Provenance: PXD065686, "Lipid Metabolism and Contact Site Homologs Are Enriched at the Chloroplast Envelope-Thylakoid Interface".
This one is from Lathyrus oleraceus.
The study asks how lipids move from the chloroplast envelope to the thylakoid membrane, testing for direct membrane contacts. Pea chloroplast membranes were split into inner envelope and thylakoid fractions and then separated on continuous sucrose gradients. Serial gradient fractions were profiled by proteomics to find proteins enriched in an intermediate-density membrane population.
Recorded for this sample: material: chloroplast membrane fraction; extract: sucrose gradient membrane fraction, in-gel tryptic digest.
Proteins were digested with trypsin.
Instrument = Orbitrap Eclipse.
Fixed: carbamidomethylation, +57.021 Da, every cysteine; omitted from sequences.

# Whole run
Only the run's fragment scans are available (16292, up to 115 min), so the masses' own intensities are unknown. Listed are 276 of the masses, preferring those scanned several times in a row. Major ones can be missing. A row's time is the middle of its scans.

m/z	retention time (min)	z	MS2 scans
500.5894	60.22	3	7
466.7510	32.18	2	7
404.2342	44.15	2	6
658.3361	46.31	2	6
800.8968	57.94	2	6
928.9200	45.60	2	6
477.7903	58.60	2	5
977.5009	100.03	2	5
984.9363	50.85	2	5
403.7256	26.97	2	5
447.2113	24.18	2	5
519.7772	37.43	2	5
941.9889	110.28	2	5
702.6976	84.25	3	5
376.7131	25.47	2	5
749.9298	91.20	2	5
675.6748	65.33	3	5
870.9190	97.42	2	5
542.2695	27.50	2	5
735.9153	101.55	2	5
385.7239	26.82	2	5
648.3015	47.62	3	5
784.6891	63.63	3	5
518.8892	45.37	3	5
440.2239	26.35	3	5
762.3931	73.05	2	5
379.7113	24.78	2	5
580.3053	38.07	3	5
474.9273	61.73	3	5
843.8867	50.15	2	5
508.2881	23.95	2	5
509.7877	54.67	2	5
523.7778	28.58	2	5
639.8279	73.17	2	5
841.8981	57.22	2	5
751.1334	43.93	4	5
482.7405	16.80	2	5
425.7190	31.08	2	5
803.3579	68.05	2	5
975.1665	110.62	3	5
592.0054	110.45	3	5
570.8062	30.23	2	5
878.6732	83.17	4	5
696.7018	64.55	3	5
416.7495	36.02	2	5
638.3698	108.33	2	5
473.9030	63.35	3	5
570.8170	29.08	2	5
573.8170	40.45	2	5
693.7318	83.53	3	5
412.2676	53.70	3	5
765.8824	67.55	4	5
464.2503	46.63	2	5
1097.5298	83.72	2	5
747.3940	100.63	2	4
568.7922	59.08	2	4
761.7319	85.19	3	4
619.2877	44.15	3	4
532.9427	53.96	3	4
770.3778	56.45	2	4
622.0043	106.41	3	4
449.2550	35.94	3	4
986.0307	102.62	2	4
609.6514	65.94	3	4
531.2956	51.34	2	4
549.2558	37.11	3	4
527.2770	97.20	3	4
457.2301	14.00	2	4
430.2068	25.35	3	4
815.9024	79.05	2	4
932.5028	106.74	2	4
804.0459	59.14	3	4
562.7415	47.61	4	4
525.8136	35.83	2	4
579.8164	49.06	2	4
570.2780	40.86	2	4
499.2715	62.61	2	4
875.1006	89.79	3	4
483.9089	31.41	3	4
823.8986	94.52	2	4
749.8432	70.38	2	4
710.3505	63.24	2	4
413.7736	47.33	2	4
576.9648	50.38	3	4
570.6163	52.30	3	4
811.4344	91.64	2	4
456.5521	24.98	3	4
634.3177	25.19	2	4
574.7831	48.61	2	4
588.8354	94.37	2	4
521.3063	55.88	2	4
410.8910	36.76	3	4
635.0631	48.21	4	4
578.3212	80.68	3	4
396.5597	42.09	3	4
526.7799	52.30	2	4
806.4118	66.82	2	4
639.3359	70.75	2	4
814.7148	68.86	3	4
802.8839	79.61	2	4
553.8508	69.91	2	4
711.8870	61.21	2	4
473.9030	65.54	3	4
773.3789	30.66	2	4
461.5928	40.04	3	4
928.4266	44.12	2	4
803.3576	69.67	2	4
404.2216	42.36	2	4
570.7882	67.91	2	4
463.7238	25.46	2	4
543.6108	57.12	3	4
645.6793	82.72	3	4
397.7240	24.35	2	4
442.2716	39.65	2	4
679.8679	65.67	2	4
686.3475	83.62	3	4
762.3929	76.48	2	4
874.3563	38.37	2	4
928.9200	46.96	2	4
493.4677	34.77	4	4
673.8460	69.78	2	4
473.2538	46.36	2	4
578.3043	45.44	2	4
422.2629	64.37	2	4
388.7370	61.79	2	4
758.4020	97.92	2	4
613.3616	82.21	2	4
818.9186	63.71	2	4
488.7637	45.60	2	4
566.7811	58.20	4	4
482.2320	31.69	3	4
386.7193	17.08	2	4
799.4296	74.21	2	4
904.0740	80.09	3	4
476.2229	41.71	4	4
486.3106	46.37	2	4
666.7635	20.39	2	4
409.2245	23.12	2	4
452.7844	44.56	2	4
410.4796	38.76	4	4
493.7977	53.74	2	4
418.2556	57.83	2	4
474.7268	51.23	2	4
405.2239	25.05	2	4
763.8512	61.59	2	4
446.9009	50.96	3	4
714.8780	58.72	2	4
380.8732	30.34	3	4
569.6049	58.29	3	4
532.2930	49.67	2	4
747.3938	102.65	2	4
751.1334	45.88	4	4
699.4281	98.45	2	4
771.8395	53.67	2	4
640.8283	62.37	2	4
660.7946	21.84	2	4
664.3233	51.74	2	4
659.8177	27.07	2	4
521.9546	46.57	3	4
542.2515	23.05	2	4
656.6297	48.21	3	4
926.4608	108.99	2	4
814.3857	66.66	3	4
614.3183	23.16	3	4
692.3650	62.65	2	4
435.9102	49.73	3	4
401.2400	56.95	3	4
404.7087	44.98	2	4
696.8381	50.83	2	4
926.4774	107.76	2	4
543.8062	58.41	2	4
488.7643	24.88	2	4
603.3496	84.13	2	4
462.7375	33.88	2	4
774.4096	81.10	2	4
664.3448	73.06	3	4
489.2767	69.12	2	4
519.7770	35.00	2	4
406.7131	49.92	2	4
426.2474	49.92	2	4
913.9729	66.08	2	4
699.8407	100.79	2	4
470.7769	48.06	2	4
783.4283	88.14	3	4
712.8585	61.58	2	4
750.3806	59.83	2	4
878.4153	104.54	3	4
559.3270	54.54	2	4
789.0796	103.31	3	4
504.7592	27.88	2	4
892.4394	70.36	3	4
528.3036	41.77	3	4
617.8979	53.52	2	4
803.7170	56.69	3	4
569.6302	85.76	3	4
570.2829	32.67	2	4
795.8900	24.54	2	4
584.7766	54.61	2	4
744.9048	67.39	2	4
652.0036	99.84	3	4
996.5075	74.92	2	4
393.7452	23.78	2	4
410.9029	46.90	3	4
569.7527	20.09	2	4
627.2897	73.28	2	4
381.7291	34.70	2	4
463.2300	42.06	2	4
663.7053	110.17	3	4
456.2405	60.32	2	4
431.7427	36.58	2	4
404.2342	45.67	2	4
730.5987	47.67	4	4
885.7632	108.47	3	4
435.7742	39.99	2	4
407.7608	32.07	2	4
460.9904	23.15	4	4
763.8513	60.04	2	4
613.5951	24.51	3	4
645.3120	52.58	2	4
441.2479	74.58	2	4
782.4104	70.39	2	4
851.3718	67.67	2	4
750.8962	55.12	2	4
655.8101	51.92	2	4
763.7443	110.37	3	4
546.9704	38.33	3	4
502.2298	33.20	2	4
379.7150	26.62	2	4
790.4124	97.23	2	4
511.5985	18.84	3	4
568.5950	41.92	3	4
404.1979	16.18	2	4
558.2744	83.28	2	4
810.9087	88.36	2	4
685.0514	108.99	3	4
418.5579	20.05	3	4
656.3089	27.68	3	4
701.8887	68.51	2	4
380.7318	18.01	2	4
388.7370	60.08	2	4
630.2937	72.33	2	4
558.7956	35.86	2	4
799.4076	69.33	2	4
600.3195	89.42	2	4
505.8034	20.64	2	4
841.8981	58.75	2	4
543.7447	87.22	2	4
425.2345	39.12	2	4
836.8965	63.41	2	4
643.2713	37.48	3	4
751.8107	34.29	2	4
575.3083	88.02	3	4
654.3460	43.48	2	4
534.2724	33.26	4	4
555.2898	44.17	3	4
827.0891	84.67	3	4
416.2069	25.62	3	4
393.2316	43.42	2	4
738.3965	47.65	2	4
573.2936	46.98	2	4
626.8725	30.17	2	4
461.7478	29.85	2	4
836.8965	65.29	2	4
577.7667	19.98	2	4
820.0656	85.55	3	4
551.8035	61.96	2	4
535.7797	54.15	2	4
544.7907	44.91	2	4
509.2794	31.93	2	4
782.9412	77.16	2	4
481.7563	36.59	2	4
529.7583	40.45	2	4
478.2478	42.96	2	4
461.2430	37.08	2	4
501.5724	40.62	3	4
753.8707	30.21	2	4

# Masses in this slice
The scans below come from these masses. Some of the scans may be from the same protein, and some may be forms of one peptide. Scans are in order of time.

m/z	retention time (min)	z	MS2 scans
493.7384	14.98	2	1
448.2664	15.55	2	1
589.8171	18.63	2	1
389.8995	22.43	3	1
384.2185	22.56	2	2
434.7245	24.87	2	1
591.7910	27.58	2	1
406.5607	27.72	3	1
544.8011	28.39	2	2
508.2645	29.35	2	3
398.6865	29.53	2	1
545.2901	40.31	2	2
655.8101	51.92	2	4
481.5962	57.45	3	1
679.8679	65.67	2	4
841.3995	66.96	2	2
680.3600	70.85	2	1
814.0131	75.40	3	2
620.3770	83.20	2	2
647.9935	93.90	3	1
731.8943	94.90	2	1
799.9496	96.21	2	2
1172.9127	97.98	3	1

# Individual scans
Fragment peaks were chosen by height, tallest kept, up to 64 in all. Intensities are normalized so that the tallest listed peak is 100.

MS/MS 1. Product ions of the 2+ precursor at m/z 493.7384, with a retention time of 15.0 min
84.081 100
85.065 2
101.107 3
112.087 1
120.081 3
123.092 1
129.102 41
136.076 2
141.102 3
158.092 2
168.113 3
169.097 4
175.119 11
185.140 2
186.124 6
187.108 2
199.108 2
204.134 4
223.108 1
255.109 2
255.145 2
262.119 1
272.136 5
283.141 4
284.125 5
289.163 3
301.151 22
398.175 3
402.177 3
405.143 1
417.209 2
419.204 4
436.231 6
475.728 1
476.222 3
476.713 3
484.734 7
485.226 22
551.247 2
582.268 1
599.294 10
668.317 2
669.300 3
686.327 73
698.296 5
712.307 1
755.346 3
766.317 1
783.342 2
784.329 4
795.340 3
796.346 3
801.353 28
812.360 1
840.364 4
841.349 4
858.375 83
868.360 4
Suggested sequence: KGN(+0.98)SYFNR
Estimated confidence: 0.99
Annotation: 84.08 is K-NH3 immonium, 858.38 is y7, 686.33 is y5, 801.35 is y6, 485.23 is precursor-NH3 2+, 301.15 is b3, 175.12 is y1, 599.29 is y4, 484.73 is precursor-H2O 2+, 436.23 is y3, 186.12 is b2, 284.13 is b3-NH3, 272.14 is y2-NH3, 840.36 is y7-H2O, 169.10 is b2-NH3, 841.35 is y7-NH3, 419.20 is y3-NH3, 283.14 is b3-H2O, 784.33 is y6-NH3, 120.08 is F immonium, 101.11 is a1, 669.30 is y5-NH3, 168.11 is b2-H2O, 289.16 is y2, 398.18 is internal-SYF, 795.34 is b7-NH3, 783.34 is y6-H2O, 136.08 is Y immonium, 158.09 is y1-NH3, 668.32 is y5-H2O, 551.25 is b5, 582.27 is y4-NH3, 262.12 is internal-FN, 812.36 is b7, 112.09 is R-NH3 immonium

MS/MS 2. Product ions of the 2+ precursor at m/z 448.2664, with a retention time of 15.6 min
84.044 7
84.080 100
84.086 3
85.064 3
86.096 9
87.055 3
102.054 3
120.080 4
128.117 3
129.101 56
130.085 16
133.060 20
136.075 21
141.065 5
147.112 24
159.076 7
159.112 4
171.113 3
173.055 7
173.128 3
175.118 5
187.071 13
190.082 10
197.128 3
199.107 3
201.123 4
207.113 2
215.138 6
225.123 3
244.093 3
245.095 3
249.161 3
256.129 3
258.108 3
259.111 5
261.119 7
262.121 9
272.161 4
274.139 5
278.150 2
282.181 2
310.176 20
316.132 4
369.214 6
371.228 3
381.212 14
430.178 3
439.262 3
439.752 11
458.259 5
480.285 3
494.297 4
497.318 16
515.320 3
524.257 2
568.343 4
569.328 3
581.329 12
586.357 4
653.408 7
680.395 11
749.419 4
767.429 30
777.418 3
Suggested sequence: KSVSIAYK
Estimated confidence: 0.99
Annotation: 84.08 is K-NH3 immonium, 129.10 is y1-H2O, 767.43 is y7, 147.11 is y1, 136.08 is Y immonium, 310.18 is y2, 130.09 is y1-NH3, 381.21 is y3, 581.33 is y5, 680.40 is y6, 439.75 is precursor-NH3 2+, 86.10 is L/I immonium, 274.14 is internal-SVS, 494.30 is y4, 749.42 is b7, 272.16 is internal-SIA, 568.34 is b6-H2O, 586.36 is b6, 371.23 is internal-VSIA, 256.13 is internal-SVS-H2O, 569.33 is b6-NH3, 199.11 is b2-NH3, 439.26 is precursor-H2O 2+, 515.32 is b5

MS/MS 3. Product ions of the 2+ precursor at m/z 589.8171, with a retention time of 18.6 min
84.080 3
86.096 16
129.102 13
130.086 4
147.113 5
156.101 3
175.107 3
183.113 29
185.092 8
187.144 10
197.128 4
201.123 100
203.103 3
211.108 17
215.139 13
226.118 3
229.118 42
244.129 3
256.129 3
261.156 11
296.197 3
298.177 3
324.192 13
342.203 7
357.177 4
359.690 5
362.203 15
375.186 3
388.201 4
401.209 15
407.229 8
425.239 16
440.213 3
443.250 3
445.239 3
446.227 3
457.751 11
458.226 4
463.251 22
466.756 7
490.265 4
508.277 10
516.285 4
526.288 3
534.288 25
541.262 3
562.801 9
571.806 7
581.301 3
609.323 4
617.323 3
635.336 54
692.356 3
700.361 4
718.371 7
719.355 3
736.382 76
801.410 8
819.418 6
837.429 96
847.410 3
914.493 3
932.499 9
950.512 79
Suggested sequence: EVLTTTATTNK
Estimated confidence: 0.99
Annotation: 201.12 is a2, 837.43 is y8, 950.51 is y9, 736.38 is y7, 635.34 is y6, 229.12 is b2, 534.29 is y5, 463.25 is y4, 211.11 is b2-H2O, 425.24 is b4-H2O, 86.10 is L/I immonium, 362.20 is y3, 215.14 is internal-LT, 129.10 is y1-H2O, 324.19 is b3-H2O, 261.16 is y2, 187.14 is internal-LT-CO, 932.50 is y9-H2O, 185.09 is internal-TT-H2O, 718.37 is y7-H2O, 342.20 is b3, 466.76 is y9-H2O 2+, 819.42 is y8-H2O, 359.69 is y7-H2O 2+, 147.11 is y1, 130.09 is y1-NH3, 197.13 is internal-LT-H2O, 203.10 is internal-TT, 244.13 is y2-NH3, 617.32 is y6-H2O, 581.30 is precursor-NH3 2+, 175.11 is internal-TT-CO, 84.08 is K-NH3 immonium, 719.36 is y7-NH3, 375.19 is internal-TTTA, 446.23 is y4-NH3, 526.29 is b5-H2O, 445.24 is y4-H2O, 443.25 is b4

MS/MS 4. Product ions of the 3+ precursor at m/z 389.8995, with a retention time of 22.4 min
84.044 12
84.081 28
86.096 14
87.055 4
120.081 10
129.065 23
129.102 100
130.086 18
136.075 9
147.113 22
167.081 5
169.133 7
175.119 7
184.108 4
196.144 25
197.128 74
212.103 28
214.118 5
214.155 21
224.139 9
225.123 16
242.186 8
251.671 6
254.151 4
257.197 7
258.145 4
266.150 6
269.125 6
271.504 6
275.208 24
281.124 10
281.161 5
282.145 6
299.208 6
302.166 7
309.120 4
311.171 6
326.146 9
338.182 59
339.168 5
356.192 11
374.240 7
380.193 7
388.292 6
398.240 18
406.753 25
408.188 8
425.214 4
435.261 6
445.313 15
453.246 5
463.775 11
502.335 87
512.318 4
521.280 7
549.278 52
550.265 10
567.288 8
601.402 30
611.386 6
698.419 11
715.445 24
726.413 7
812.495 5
Suggested sequence: QIGGPNVGGLKK
Estimated confidence: 0.99
Annotation: 129.10 is y1-H2O, 502.34 is y5, 338.18 is b4-H2O, 549.28 is b6-H2O, 601.40 is y6, 212.10 is internal-PN, 84.08 is K-NH3 immonium, 406.75 is y8 2+, 715.45 is y7, 275.21 is y2, 147.11 is y1, 214.16 is a2, 130.09 is y1-NH3, 398.24 is y8-NH3 2+, 225.12 is b2-NH3, 445.31 is y4, 86.10 is L/I immonium, 84.04 is Q-NH3 immonium, 463.78 is y10 2+, 698.42 is y7-NH3, 356.19 is b4, 550.27 is b6-NH3, 224.14 is b2-H2O, 326.15 is internal-GGPN, 242.19 is internal-LK, 567.29 is b6, 257.20 is y2-H2O, 435.26 is y9 2+, 269.13 is internal-GPN, 251.67 is y5 2+, 311.17 is internal-PNV, 299.21 is internal-GLK, 282.15 is b3-NH3, 388.29 is y3, 281.16 is b3-H2O, 339.17 is b4-NH3, 453.25 is b5, 812.50 is y8, 214.12 is internal-NV, 87.06 is N immonium, 184.11 is internal-PN-CO, 425.21 is internal-PNVGG

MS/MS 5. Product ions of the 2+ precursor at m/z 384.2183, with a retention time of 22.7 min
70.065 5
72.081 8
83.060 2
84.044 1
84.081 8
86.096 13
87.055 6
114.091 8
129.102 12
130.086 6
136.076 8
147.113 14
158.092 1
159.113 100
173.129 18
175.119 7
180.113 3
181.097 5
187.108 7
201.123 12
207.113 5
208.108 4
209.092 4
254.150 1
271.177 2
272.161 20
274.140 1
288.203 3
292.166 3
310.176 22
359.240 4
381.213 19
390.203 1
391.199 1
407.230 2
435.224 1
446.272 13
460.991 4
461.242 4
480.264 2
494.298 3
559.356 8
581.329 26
Compared with scan 2, the neutral mass is about 128.10 Da lighter. The peaks in common include scan 2's y1, y2, y3, y4 and y5.
Suggested sequence: SVSIAYK
Estimated confidence: 0.95
Annotation: 159.11 is a2, 581.33 is y5, 310.18 is y2, 272.16 is internal-SIA, 381.21 is y3, 173.13 is internal-SI-CO, 147.11 is y1, 86.10 is L/I immonium, 201.12 is internal-SI, 129.10 is y1-H2O, 72.08 is V immonium, 84.08 is K-NH3 immonium, 136.08 is Y immonium, 187.11 is b2, 130.09 is y1-NH3, 494.30 is y4, 292.17 is y2-H2O, 254.15 is internal-SIA-H2O, 435.22 is internal-SIAY, 274.14 is b3

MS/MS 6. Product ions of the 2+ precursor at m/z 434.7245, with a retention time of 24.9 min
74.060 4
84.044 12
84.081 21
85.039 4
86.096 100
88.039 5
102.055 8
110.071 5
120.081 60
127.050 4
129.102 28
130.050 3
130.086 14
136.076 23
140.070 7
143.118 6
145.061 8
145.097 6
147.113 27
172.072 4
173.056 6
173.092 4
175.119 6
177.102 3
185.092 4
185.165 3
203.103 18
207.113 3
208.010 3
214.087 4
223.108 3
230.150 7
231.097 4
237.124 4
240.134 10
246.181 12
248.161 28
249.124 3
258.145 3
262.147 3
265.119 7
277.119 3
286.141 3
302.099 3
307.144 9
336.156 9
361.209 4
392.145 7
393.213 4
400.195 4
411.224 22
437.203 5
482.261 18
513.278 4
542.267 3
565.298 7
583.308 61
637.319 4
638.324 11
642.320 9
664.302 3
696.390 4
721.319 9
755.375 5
Suggested sequence: DGITAYTK
Estimated confidence: 0.99
Annotation: 86.10 is L/I immonium, 583.31 is y5, 129.10 is y1-H2O, 248.16 is y2, 147.11 is y1, 136.08 is Y immonium, 411.22 is y3, 84.08 is K-NH3 immonium, 482.26 is y4, 130.09 is y1-NH3, 336.16 is internal-TAY, 145.06 is a2, 230.15 is y2-H2O, 265.12 is internal-YT, 565.30 is y5-H2O, 173.06 is b2, 145.10 is internal-TA-CO, 88.04 is a1, 437.20 is internal-TAYT, 696.39 is y6, 74.06 is T immonium, 237.12 is internal-YT-CO, 393.21 is y3-H2O, 173.09 is internal-TA, 258.15 is a3, 286.14 is b3

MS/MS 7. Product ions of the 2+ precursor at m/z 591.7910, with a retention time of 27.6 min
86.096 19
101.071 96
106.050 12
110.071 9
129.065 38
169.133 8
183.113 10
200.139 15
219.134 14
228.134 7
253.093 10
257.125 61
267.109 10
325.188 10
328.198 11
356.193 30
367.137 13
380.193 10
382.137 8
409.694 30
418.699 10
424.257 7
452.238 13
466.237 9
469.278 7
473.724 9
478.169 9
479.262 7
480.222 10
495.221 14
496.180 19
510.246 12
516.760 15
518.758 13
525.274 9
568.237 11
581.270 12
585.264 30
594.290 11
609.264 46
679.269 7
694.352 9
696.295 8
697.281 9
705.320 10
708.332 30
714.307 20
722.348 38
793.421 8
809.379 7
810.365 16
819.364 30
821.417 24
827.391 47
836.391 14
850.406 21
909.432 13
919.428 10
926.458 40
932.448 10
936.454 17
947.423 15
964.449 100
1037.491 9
Suggested sequence: GAQVIEHDNLS
Estimated confidence: 0.99
Annotation: 964.45 is b9, 101.07 is a2, 257.13 is b3, 827.39 is y7, 926.46 is y8, 129.07 is b2, 585.26 is y5, 356.19 is b4, 850.41 is b8, 714.31 is y6, 496.18 is internal-EHDN, 86.10 is L/I immonium, 936.45 is a9, 810.37 is y7-NH3, 200.14 is internal-QV-CO, 947.42 is b9-NH3, 219.13 is y2, 495.22 is internal-IEHD, 367.14 is internal-HDN, 518.76 is y9-H2O 2+, 909.43 is y8-NH3, 106.05 is y1, 328.20 is a4, 568.24 is y5-NH3, 253.09 is internal-HD, 480.22 is internal-HDNL, 380.19 is internal-IEH, 267.11 is internal-EH, 473.72 is b9-H2O 2+, 697.28 is y6-NH3, 110.07 is H immonium, 1037.49 is y9-NH3, 382.14 is internal-EHD, 696.30 is y6-H2O, 228.13 is internal-QV, 469.28 is b5, 809.38 is y7-H2O, 479.26 is internal-VIEH

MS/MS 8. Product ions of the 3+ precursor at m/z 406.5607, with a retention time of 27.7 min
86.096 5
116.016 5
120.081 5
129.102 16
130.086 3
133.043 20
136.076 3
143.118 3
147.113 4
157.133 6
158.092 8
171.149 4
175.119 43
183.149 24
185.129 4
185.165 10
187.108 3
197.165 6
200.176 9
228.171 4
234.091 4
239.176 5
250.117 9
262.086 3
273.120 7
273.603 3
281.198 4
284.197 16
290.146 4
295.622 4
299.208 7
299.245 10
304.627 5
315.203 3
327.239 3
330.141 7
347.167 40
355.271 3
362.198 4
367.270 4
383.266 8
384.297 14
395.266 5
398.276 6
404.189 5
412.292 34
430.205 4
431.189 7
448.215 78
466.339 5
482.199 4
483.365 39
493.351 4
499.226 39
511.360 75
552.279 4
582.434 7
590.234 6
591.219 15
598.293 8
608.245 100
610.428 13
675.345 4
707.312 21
Suggested sequence: KVALVVCTGDR
Estimated confidence: 0.99
Annotation: 608.25 is y5, 448.22 is y4, 511.36 is b5, 175.12 is y1, 347.17 is y3, 483.37 is a5, 412.29 is b4, 707.31 is y6, 133.04 is C(cam) immonium, 284.20 is internal-VAL, 591.22 is y5-NH3, 384.30 is a4, 610.43 is b6, 200.18 is a2, 158.09 is y1-NH3, 383.27 is internal-VALV, 330.14 is y3-NH3, 431.19 is y4-NH3, 582.43 is a6, 273.12 is y2-NH3, 299.21 is b3, 590.23 is y5-H2O, 157.13 is internal-AL-CO, 304.63 is y5 2+, 86.10 is L/I immonium, 395.27 is b4-NH3, 234.09 is internal-CT-CO, 281.20 is b3-H2O, 185.13 is internal-AL, 228.17 is b2, 290.15 is y2, 430.21 is y4-H2O, 493.35 is b5-H2O, 295.62 is y5-H2O 2+, 262.09 is internal-CT

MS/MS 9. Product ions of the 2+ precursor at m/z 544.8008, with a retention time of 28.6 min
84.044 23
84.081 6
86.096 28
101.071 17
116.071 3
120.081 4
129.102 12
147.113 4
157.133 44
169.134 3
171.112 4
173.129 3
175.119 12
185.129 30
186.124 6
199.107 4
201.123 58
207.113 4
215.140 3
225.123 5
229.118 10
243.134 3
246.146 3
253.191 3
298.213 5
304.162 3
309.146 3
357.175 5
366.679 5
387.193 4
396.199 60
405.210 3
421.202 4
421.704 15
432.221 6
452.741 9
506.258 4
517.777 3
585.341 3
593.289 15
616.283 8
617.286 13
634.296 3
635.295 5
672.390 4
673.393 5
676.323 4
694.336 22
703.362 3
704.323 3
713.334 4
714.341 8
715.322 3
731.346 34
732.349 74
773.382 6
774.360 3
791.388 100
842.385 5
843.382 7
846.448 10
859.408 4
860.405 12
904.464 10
Suggested sequence: ALLPTSTNSGK
Estimated confidence: 0.99
Annotation: 791.39 is y8, 396.20 is y8 2+, 157.13 is a2, 185.13 is b2, 86.10 is L/I immonium, 694.34 is y7, 593.29 is y6, 129.10 is y1-H2O, 452.74 is y9 2+, 773.38 is y8-H2O, 84.08 is K-NH3 immonium, 186.12 is y2-H2O, 298.21 is b3, 171.11 is internal-PT-CO, 147.11 is y1, 506.26 is y5, 199.11 is internal-PT, 676.32 is y7-H2O, 774.36 is y8-NH3, 405.21 is y4

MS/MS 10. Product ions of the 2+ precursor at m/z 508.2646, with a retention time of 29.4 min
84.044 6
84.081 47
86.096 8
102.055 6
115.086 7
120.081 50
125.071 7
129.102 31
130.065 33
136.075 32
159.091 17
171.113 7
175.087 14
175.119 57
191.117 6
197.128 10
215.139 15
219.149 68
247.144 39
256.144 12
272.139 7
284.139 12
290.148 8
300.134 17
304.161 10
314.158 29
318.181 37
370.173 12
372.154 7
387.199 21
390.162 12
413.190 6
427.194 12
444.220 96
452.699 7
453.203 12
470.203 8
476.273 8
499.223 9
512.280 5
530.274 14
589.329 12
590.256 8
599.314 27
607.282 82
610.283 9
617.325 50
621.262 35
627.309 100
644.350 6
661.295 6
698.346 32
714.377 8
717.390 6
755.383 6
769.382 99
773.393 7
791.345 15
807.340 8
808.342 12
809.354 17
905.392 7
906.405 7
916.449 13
Suggested sequence: VFAAPPEER
Estimated confidence: 0.99
Annotation: 627.31 is y5, 769.38 is y7, 219.15 is a2, 175.12 is y1, 120.08 is F immonium, 247.14 is b2, 318.18 is b3, 698.35 is y6, 314.16 is y5 2+, 916.45 is y8, 304.16 is y2, 610.28 is y5-NH3, 290.15 is internal-FAA, 102.06 is E immonium, 84.04 is E-H2O immonium

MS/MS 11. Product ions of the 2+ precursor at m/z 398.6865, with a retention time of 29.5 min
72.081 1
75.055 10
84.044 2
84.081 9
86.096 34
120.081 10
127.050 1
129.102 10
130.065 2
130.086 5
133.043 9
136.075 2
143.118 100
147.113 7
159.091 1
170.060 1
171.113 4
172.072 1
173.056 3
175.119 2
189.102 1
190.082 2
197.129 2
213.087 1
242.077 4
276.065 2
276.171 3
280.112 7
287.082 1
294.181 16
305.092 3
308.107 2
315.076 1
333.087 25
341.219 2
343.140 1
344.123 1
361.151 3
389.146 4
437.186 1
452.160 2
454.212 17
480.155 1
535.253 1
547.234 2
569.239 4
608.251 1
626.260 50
Suggested sequence: GIGDCFK
Estimated confidence: 0.99
Annotation: 143.12 is a2, 626.26 is y5, 86.10 is L/I immonium, 333.09 is internal-GDC, 454.21 is y3, 294.18 is y2, 129.10 is y1-H2O, 120.08 is F immonium, 133.04 is C(cam) immonium, 84.08 is K-NH3 immonium, 147.11 is y1, 280.11 is internal-CF-CO, 130.09 is y1-NH3, 171.11 is b2, 569.24 is y4, 276.17 is y2-H2O, 173.06 is internal-GD, 308.11 is internal-CF, 276.07 is internal-DC, 437.19 is y3-NH3, 608.25 is y5-H2O, 480.16 is internal-GDCF

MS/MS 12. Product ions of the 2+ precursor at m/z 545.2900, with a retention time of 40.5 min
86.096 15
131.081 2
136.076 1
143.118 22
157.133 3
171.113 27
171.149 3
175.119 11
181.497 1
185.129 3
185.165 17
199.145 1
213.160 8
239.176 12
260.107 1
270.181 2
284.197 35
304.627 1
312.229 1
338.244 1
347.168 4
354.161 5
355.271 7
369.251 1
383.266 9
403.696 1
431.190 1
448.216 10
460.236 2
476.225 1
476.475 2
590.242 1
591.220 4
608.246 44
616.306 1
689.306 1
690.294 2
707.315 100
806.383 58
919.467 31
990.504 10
Compared with scan 8, the neutral mass is about 128.09 Da lighter. The peaks in common include that scan's y1, y3, y4, y5, y5 2+ and y6. Shifted by that mass: that scan's b3 to 171.11 (b2 here), b4 to 284.20 (b3 here), b5 to 383.27 (b4 here).
Suggested sequence: VALVVCTGDR
Estimated confidence: 0.99
Annotation: 707.32 is y6, 806.38 is y7, 608.25 is y5, 284.20 is b3, 919.47 is y8, 171.11 is b2, 143.12 is a2, 185.17 is internal-LV-CO, 86.10 is L/I immonium, 175.12 is y1, 990.50 is y9, 448.22 is y4, 383.27 is b4, 213.16 is internal-LV, 355.27 is a4, 354.16 is y6 2+, 591.22 is y5-NH3, 347.17 is y3, 171.15 is internal-VV-CO, 157.13 is internal-AL-CO, 185.13 is internal-AL, 690.29 is y6-NH3, 460.24 is y8 2+, 689.31 is y6-H2O, 312.23 is internal-LVV, 199.15 is internal-VV, 431.19 is y4-NH3, 304.63 is y5 2+, 260.11 is internal-VC, 403.70 is y7 2+, 590.24 is y5-H2O

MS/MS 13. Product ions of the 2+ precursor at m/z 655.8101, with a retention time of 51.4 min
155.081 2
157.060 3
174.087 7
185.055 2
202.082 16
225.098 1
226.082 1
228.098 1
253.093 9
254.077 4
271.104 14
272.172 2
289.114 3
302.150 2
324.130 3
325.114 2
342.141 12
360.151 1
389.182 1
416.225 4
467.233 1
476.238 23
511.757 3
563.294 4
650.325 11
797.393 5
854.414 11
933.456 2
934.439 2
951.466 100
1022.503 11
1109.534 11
Suggested sequence: NSSAPGFSFGSPR
Estimated confidence: 0.99
Annotation: 951.47 is y9, 476.24 is y9 2+, 202.08 is b2, 271.10 is b3-H2O, 342.14 is b4-H2O, 854.41 is y8, 1022.50 is y10, 650.33 is y6, 1109.53 is y11, 174.09 is a2, 797.39 is y7, 563.29 is y5, 416.23 is y4, 289.11 is b3, 511.76 is y10 2+, 272.17 is y2, 155.08 is internal-PG, 934.44 is y9-NH3, 185.06 is b2-NH3, 933.46 is y9-H2O, 302.15 is internal-PGF, 467.23 is y9-H2O 2+, 360.15 is b4, 389.18 is internal-PGFS

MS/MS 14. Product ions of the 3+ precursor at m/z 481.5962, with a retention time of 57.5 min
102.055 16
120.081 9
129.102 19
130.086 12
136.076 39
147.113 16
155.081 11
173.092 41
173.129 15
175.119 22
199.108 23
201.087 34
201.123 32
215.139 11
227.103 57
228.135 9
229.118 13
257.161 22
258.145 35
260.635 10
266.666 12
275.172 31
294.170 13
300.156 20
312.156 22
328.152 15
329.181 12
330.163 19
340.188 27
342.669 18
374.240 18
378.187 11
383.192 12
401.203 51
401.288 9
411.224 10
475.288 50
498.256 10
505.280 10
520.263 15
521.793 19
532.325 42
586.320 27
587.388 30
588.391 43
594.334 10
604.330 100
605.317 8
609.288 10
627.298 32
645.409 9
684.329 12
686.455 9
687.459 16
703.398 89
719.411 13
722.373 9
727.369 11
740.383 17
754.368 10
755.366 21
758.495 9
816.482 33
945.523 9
Suggested sequence: AEVTPEIVETVQK
Estimated confidence: 0.99
Annotation: 604.33 is y5, 703.40 is y6, 227.10 is internal-PE, 401.20 is b4, 475.29 is y4, 173.09 is a2, 258.15 is y2-NH3, 201.09 is b2, 816.48 is y7, 201.12 is internal-VT, 627.30 is b6, 275.17 is y2, 340.19 is internal-PEI, 586.32 is y5-H2O, 199.11 is internal-TP, 257.16 is y2-H2O, 300.16 is b3, 521.79 is y9 2+, 129.10 is y1-H2O, 374.24 is y3, 740.38 is b7, 102.06 is E immonium, 147.11 is y1, 173.13 is internal-VT-CO, 328.15 is internal-TPE, 229.12 is internal-EV, 130.09 is y1-NH3, 329.18 is internal-TVQ, 383.19 is b4-H2O, 498.26 is b5, 609.29 is b6-H2O, 945.52 is y8, 722.37 is b7-H2O, 228.14 is internal-VQ
Likely interfering peptide: RHPEYAVSVLLR (3+, m/z 480.61): 175.12 is y1, 294.17 is b2, 401.29 is y3, 520.26 is b4, 587.39 is y5, 686.46 is y6, 754.37 is b6

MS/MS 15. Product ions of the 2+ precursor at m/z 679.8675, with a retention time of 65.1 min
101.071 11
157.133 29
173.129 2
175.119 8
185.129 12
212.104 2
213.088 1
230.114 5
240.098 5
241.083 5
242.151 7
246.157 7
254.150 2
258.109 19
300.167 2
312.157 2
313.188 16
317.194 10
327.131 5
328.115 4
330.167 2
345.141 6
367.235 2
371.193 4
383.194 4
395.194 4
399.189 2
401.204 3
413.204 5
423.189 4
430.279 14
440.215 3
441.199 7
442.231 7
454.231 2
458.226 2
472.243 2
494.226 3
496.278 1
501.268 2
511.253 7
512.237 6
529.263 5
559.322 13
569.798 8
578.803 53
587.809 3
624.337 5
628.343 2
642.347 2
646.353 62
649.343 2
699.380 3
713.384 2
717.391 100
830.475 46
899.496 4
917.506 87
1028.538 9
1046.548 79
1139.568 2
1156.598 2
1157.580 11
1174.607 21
Suggested sequence: ALQESLASELAAR
Estimated confidence: 0.99
Annotation: 717.39 is y7, 917.51 is y9, 1046.55 is y10, 646.35 is y6, 578.80 is y11-H2O 2+, 830.48 is y8, 157.13 is a2, 1174.61 is y11, 258.11 is internal-QE, 313.19 is b3, 430.28 is y4, 559.32 is y5, 185.13 is b2, 101.07 is Q immonium, 1157.58 is y11-NH3, 317.19 is y3, 1028.54 is y10-H2O, 175.12 is y1, 246.16 is y2, 442.23 is b4, 242.15 is internal-LQ, 511.25 is b5-H2O, 512.24 is b5-NH3, 345.14 is internal-QES, 529.26 is b5, 327.13 is internal-QES-H2O, 240.10 is internal-QE-H2O, 624.34 is b6-H2O, 230.11 is internal-QE-CO, 899.50 is y9-H2O, 371.19 is internal-LQE, 699.38 is y7-H2O, 401.20 is internal-ESLA, 587.81 is y11 2+, 1156.60 is y11-H2O, 642.35 is b6, 713.38 is b7, 312.16 is internal-ESL-H2O, 458.23 is internal-LQES, 628.34 is y6-H2O, 330.17 is internal-ESL, 300.17 is y3-NH3, 501.27 is a5

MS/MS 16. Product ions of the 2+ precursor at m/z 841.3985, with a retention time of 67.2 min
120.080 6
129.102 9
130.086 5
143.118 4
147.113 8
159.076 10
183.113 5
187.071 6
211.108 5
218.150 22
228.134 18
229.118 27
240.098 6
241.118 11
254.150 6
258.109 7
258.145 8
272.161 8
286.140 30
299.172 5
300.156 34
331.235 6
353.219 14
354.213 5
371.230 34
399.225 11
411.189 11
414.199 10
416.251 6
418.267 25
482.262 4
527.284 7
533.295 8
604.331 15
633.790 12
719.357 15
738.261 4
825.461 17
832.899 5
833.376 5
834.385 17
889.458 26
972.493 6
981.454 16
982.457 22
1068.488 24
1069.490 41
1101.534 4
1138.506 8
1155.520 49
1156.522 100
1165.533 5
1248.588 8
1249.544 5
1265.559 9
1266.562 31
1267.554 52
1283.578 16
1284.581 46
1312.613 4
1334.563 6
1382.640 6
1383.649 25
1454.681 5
Suggested sequence: LN(+0.98)AVQSSFDDADSIAK
Estimated confidence: 0.90
Annotation: 1155.52 is y11, 300.16 is b3, 371.23 is a4, 1266.56 is y12-NH3, 286.14 is internal-N(+0.98)AV, 229.12 is b2, 418.27 is y4, 1068.49 is y10, 218.15 is y2, 228.13 is internal-VQ, 834.39 is y8, 981.45 is y9, 1283.58 is y12, 604.33 is y6, 719.36 is y7, 399.23 is b4, 159.08 is internal-N(+0.98)A-CO, 414.20 is internal-N(+0.98)AVQ, 1265.56 is y12-H2O, 129.10 is y1-H2O, 147.11 is y1, 272.16 is a3, 533.30 is y5, 527.28 is b5, 331.24 is y3, 120.08 is F immonium, 1382.64 is y13, 187.07 is internal-N(+0.98)A, 130.09 is y1-NH3, 299.17 is internal-AVQ, 211.11 is b2-H2O

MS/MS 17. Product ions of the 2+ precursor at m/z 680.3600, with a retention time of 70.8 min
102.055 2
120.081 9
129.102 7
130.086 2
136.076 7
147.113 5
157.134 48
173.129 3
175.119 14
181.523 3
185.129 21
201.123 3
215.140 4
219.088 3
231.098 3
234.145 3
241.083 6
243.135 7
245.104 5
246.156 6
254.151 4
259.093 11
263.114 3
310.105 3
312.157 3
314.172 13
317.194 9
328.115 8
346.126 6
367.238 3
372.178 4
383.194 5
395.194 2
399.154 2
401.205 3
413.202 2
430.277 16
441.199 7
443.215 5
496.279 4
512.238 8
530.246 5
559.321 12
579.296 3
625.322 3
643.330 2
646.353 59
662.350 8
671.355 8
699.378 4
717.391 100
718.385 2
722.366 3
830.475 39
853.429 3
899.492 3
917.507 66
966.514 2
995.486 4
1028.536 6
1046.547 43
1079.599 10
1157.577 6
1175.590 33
Compared with scan 15, this peptide measures about 0.99 Da heavier. Recurring here: scan 15's y3, y4, y5, y6, y7, y8, y9 and y10. Shifted by that mass: that scan's b3 to 314.17, b4 to 443.22, b5 to 530.25, b6 to 643.33, y11 to 1175.59.
Suggested sequence: ALQ(+0.98)ESLASELAAR
Estimated confidence: 0.99
Annotation: 717.39 is y7, 917.51 is y9, 646.35 is y6, 157.13 is a2, 1046.55 is y10, 830.48 is y8, 1175.59 is y11, 185.13 is b2, 430.28 is y4, 175.12 is y1, 314.17 is b3, 559.32 is y5, 259.09 is internal-Q(+0.98)E, 317.19 is y3, 328.12 is internal-Q(+0.98)ES-H2O, 512.24 is b5-H2O, 671.36 is precursor-H2O 2+, 243.14 is internal-LQ(+0.98), 246.16 is y2, 1028.54 is y10-H2O, 1157.58 is y11-H2O, 346.13 is internal-Q(+0.98)ES, 241.08 is internal-Q(+0.98)E-H2O, 443.22 is b4, 530.25 is b5, 372.18 is internal-LQ(+0.98)E, 699.38 is y7-H2O, 215.14 is internal-LQ(+0.98)-CO, 899.49 is y9-H2O, 201.12 is internal-SL, 231.10 is internal-Q(+0.98)E-CO, 579.30 is y11-H2O 2+, 401.21 is internal-ESLA, 173.13 is internal-SL-CO, 625.32 is b6-H2O, 102.06 is E immonium, 643.33 is b6

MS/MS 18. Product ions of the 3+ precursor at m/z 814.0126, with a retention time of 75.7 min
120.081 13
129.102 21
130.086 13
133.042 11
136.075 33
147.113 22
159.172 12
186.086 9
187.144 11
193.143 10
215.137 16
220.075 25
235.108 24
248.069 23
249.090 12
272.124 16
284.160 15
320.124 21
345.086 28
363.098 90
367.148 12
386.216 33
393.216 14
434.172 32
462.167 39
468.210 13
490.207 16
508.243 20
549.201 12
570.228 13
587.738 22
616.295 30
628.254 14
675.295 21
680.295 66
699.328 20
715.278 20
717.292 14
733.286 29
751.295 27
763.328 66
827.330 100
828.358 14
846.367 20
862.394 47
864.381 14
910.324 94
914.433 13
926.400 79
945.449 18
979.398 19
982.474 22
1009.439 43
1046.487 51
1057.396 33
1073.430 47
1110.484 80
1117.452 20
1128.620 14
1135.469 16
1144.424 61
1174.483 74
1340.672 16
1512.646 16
Suggested sequence: no reliable match

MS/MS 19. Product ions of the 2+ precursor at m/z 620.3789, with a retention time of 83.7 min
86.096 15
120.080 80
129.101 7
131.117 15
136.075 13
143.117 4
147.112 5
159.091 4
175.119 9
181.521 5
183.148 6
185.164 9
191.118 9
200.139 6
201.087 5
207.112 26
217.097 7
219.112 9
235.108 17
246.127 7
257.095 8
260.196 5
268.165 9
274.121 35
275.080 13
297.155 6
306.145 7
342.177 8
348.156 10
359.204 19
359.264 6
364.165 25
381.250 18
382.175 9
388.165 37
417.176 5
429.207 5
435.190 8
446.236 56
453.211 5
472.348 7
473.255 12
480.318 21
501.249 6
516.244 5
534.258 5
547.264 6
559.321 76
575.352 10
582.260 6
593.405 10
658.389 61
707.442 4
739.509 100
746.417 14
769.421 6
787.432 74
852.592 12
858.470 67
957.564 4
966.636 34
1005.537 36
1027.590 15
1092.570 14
Suggested sequence: LCNIPAVLVLK
Estimated confidence: 0.99
Annotation: 739.51 is y7, 388.17 is b3, 274.12 is b2, 966.64 is y9, 480.32 is internal-PAVLV, 381.25 is internal-IPAV, 86.10 is L/I immonium, 852.59 is y8, 473.26 is a4, 593.41 is internal-PAVLVL, 268.17 is internal-PAV, 246.13 is a2, 129.10 is y1-H2O, 472.35 is y4, 359.26 is y3, 501.25 is b4, 147.11 is y1, 260.20 is y2
Likely interfering peptide: FSFAEVLSPSR (2+, m/z 620.32): 175.12 is y1, 235.11 is b2, 359.20 is y3, 382.18 is b3, 446.24 is y4, 453.21 is b4, 559.32 is y5, 582.26 is b5, 658.39 is y6, 787.43 is y7, 858.47 is y8, 1005.54 is y9, 1092.57 is y10

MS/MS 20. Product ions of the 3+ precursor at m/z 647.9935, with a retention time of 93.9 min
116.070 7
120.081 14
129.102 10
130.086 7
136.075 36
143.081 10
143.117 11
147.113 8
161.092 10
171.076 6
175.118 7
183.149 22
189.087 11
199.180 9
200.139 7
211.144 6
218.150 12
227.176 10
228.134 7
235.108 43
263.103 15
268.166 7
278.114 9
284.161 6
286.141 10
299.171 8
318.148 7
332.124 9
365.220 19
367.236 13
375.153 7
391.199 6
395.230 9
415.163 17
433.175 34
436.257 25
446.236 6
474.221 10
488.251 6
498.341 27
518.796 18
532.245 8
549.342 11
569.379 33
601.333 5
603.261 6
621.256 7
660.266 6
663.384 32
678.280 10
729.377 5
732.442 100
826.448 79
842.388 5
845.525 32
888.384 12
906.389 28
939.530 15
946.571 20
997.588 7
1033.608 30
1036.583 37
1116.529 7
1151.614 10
Suggested sequence: STGEVM(+15.99)GIDPLYNIAFAK
Estimated confidence: 0.99
Annotation: 826.45 is y7, 1036.58 is y9, 136.08 is Y immonium, 433.18 is internal-GEVM(+15.99), 663.38 is y6, 906.39 is b9, 436.26 is y4, 183.15 is internal-PL-CO, 365.22 is y3, 518.80 is y9 2+, 939.53 is y8, 120.08 is F immonium, 218.15 is y2, 888.38 is b9-H2O, 549.34 is y5, 189.09 is b2, 474.22 is b5, 678.28 is b7, 286.14 is internal-GEV, 161.09 is a2, 1151.61 is y10, 129.10 is y1-H2O, 278.11 is internal-YN, 147.11 is y1, 299.17 is internal-NIA, 228.13 is internal-NI, 375.15 is b4, 318.15 is internal-M(+15.99)GI, 1116.53 is b11, 621.26 is b6, 200.14 is y2-H2O, 130.09 is y1-NH3, 211.14 is internal-PL, 488.25 is internal-PLYN, 171.08 is b2-H2O, 391.20 is internal-LYN, 660.27 is b7-H2O, 601.33 is internal-PLYNI, 842.39 is b9-CH4SO

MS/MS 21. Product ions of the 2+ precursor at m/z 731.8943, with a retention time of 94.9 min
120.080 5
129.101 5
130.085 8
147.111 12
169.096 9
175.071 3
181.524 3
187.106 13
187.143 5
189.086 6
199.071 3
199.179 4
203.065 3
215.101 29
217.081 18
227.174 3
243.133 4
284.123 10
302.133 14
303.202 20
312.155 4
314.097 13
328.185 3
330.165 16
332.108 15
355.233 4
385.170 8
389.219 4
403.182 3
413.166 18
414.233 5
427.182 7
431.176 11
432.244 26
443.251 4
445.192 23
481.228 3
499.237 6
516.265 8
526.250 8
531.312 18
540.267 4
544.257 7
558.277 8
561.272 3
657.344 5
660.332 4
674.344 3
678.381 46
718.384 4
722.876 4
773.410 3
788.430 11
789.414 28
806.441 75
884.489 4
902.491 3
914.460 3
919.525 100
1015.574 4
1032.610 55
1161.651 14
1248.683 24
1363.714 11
Suggested sequence: VDSELLQFVEGVK
Estimated confidence: 0.99
Annotation: 919.53 is y8, 806.44 is y7, 1032.61 is y9, 678.38 is y6, 215.10 is b2, 789.41 is y7-NH3, 432.24 is y4, 1248.68 is y11, 445.19 is internal-DSEL, 303.20 is y3, 217.08 is internal-SE, 531.31 is y5, 413.17 is b4-H2O, 330.17 is internal-SEL, 332.11 is internal-DSE, 1161.65 is y10, 302.13 is b3, 187.11 is a2, 314.10 is internal-DSE-H2O, 147.11 is y1, 431.18 is b4, 788.43 is y7-H2O, 1363.71 is y12, 284.12 is b3-H2O, 130.09 is y1-NH3, 516.27 is a5, 526.25 is b5-H2O, 544.26 is b5, 189.09 is internal-SE-CO, 120.08 is F immonium, 129.10 is y1-H2O, 414.23 is y4-H2O, 657.34 is b6, 389.22 is internal-LQF, 443.25 is internal-SELL, 1015.57 is y9-NH3, 199.18 is internal-LL-CO, 312.16 is internal-SEL-H2O, 722.88 is precursor-H2O 2+, 243.13 is internal-EL, 355.23 is internal-LLQ, 199.07 is internal-SE-H2O, 902.49 is y8-NH3, 914.46 is b8-H2O, 403.18 is a4, 227.17 is internal-LL, 203.07 is internal-DS, 175.07 is internal-DS-CO

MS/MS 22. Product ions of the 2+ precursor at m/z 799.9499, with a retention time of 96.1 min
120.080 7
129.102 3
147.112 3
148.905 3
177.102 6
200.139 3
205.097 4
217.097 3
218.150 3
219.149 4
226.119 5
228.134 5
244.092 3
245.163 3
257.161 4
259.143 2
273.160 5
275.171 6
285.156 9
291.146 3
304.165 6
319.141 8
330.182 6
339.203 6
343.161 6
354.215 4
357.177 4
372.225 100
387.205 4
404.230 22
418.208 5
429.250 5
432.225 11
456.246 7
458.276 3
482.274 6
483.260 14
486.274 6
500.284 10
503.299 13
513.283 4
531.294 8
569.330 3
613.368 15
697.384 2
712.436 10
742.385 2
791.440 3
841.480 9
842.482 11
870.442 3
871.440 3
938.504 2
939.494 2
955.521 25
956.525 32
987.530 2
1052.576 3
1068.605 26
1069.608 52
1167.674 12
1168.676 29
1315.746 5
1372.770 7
Suggested sequence: GGIGFVLNEVLQPGAK
Estimated confidence: 0.99
Annotation: 372.23 is y4, 1068.61 is y10, 955.52 is y9, 404.23 is a5, 613.37 is y6, 483.26 is y5-NH3, 503.30 is a6, 1167.67 is y11, 432.23 is b5, 712.44 is y7, 500.28 is y5, 841.48 is y8, 285.16 is b4, 531.29 is b6, 456.25 is internal-VLNE, 120.08 is F immonium, 177.10 is internal-GF-CO, 304.17 is internal-GFV, 339.20 is internal-LQP, 343.16 is internal-NEV, 275.17 is y3, 228.13 is b3, 226.12 is internal-QP, 513.28 is b6-H2O, 357.18 is internal-LNE, 354.22 is y4-H2O, 205.10 is internal-GF, 257.16 is y3-H2O, 200.14 is a3, 871.44 is b9-NH3 isotope, 870.44 is b9-NH3, 129.10 is y1-H2O, 147.11 is y1, 791.44 is precursor-NH3 2+, 218.15 is y2, 244.09 is internal-NE, 938.50 is y9-NH3

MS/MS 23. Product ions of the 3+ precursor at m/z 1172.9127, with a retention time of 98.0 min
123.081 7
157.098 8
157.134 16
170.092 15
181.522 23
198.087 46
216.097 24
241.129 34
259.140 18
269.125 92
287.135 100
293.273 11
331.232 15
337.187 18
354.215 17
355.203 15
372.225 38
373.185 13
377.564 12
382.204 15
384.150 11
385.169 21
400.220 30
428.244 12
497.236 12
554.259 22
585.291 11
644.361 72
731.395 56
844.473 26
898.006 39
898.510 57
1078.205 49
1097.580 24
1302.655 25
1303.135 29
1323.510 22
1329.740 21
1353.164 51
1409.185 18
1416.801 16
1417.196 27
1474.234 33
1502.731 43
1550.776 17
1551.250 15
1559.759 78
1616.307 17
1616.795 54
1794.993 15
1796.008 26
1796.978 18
Suggested sequence: GGTAIN(+0.98)GLQTCSYCTHPPLASPFQILSPSEAIK
Estimated confidence: 0.15
Next best: GGTAINGLQTCSYCTHPPLASPFQILSPSEAIK isolated at M+1 (confidence 0.15); GGTAINGLQ(+0.98)TCSYCTHPPLASPFQILSPSEAIK (confidence 0.15)
Annotation for the leading candidate: 287.14 is b4, 269.13 is b4-H2O, 644.36 is y6, 898.51 is y17 2+ isotope, 731.40 is y7, 198.09 is b3-H2O, 898.01 is y17 2+, 372.23 is a5, 400.22 is b5, 1796.01 is y17 isotope, 844.47 is y8, 216.10 is b3, 554.26 is b7-H2O, 1329.74 is y12, 385.17 is internal-PSEA, 259.14 is a4, 1416.80 is y13, 1794.99 is y17, 382.20 is b5-H2O, 331.23 is y3, 373.19 is internal-PFQ, 497.24 is b6-H2O

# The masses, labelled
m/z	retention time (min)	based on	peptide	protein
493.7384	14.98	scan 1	KGN(+0.98)SYFNR	ATPC
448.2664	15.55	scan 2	KSVSIAYK	Rhodanese-like domain-containing protein 4 (A0A9D5ARR1)
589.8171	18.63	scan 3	EVLTTTATTNK	ALBINO3-like protein 1 (A0A9D4WQV0)
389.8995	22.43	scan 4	QIGGPNVGGLKK	Rhodanese-like domain-containing protein 4 (A0A9D5ARR1)
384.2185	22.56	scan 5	SVSIAYK	Rhodanese-like domain-containing protein 4 (A0A9D5ARR1)
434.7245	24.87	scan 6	DGITAYTK	Inactive shikimate kinase like 2 (A0A9D5BBV2)
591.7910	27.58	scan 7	GAQVIEHDNLS	Photosynthetic NDH subunit of subcomplex B 2, chloroplastic (A0A9D4XZ08)
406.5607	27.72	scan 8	KVALVVCTGDR	ATPC
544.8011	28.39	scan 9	ALLPTSTNSGK	Rhodanese-like domain-containing protein 4 (A0A9D5ARR1)
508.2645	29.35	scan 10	VFAAPPEER	Photosynthetic NDH subunit of subcomplex B 2, chloroplastic (A0A9D4XZ08)
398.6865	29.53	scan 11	GIGDCFK	ADP/ATP translocase (A0A9D5AIV8)
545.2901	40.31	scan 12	VALVVCTGDR	ATPC
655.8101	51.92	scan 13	NSSAPGFSFGSPR	NAD(P)-binding domain-containing protein (A0A9D4ZZT6)
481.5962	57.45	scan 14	AEVTPEIVETVQK	Rhodanese-like domain-containing protein 4 (A0A9D5ARR1)
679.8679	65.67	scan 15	ALQESLASELAAR	a variant or close relative of ATPC
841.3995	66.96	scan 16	LN(+0.98)AVQSSFDDADSIAK	NAD(P)-binding domain-containing protein (A0A9D4ZZT6)
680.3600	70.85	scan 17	ALQ(+0.98)ESLASELAAR	a variant or close relative of ATPC
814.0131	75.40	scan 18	not assigned	-
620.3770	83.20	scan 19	LCNIPAVLVLK	Carbamoyl phosphate synthase arginine-specific large chain, chloroplastic (A0A9D5AP59)
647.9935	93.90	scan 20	STGEVM(+15.99)GIDPLYNIAFAK	Carbamoyl phosphate synthase arginine-specific large chain, chloroplastic (A0A9D5AP59)
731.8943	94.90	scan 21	VDSELLQFVEGVK	ATP synthase subunit O, mitochondrial (A0A9D5AKD5)
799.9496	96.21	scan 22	GGIGFVLNEVLQPGAK	Photosynthetic NDH subunit of subcomplex B 2, chloroplastic (A0A9D4XZ08)
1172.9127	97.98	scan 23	GGTAIN(+0.98)GLQTCSYCTHPPLASPFQILSPSEAIK (only a guess)	Photosynthetic NDH subunit of subcomplex B 2, chloroplastic (A0A9D4XZ08), if the peptide is right

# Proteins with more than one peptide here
- Scans 1, 8, 12, 15 and 17: 4 peptides of ATP synthase gamma chain, chloroplastic (ATPC, P28552) or of its close relatives.
- Scans 2, 4, 5, 9 and 14: 5 peptides of Rhodanese-like domain-containing protein 4 (KIW84_045442, A0A9D5ARR1). These scans cover residues 168-187, 359-369 and 391-403 of its 492 residues.
- Scans 7, 10 and 22: 3 peptides of Photosynthetic NDH subunit of subcomplex B 2, chloroplastic (KIW84_032995, A0A9D4XZ08). These scans cover residues 105-120, 265-273 and 345-355 of its 355 residues. Scan 23 may belong here too.
- Scans 13 and 16: 2 peptides of NAD(P)-binding domain-containing protein (KIW84_075688, A0A9D4ZZT6). These scans cover residues 92-104 and 166-181 of its 503 residues.
- Scans 19 and 20: 2 peptides of Carbamoyl phosphate synthase arginine-specific large chain, chloroplastic (KIW84_057661, A0A9D5AP59). These scans cover residues 1004-1021 and 1074-1084 of its 1169 residues.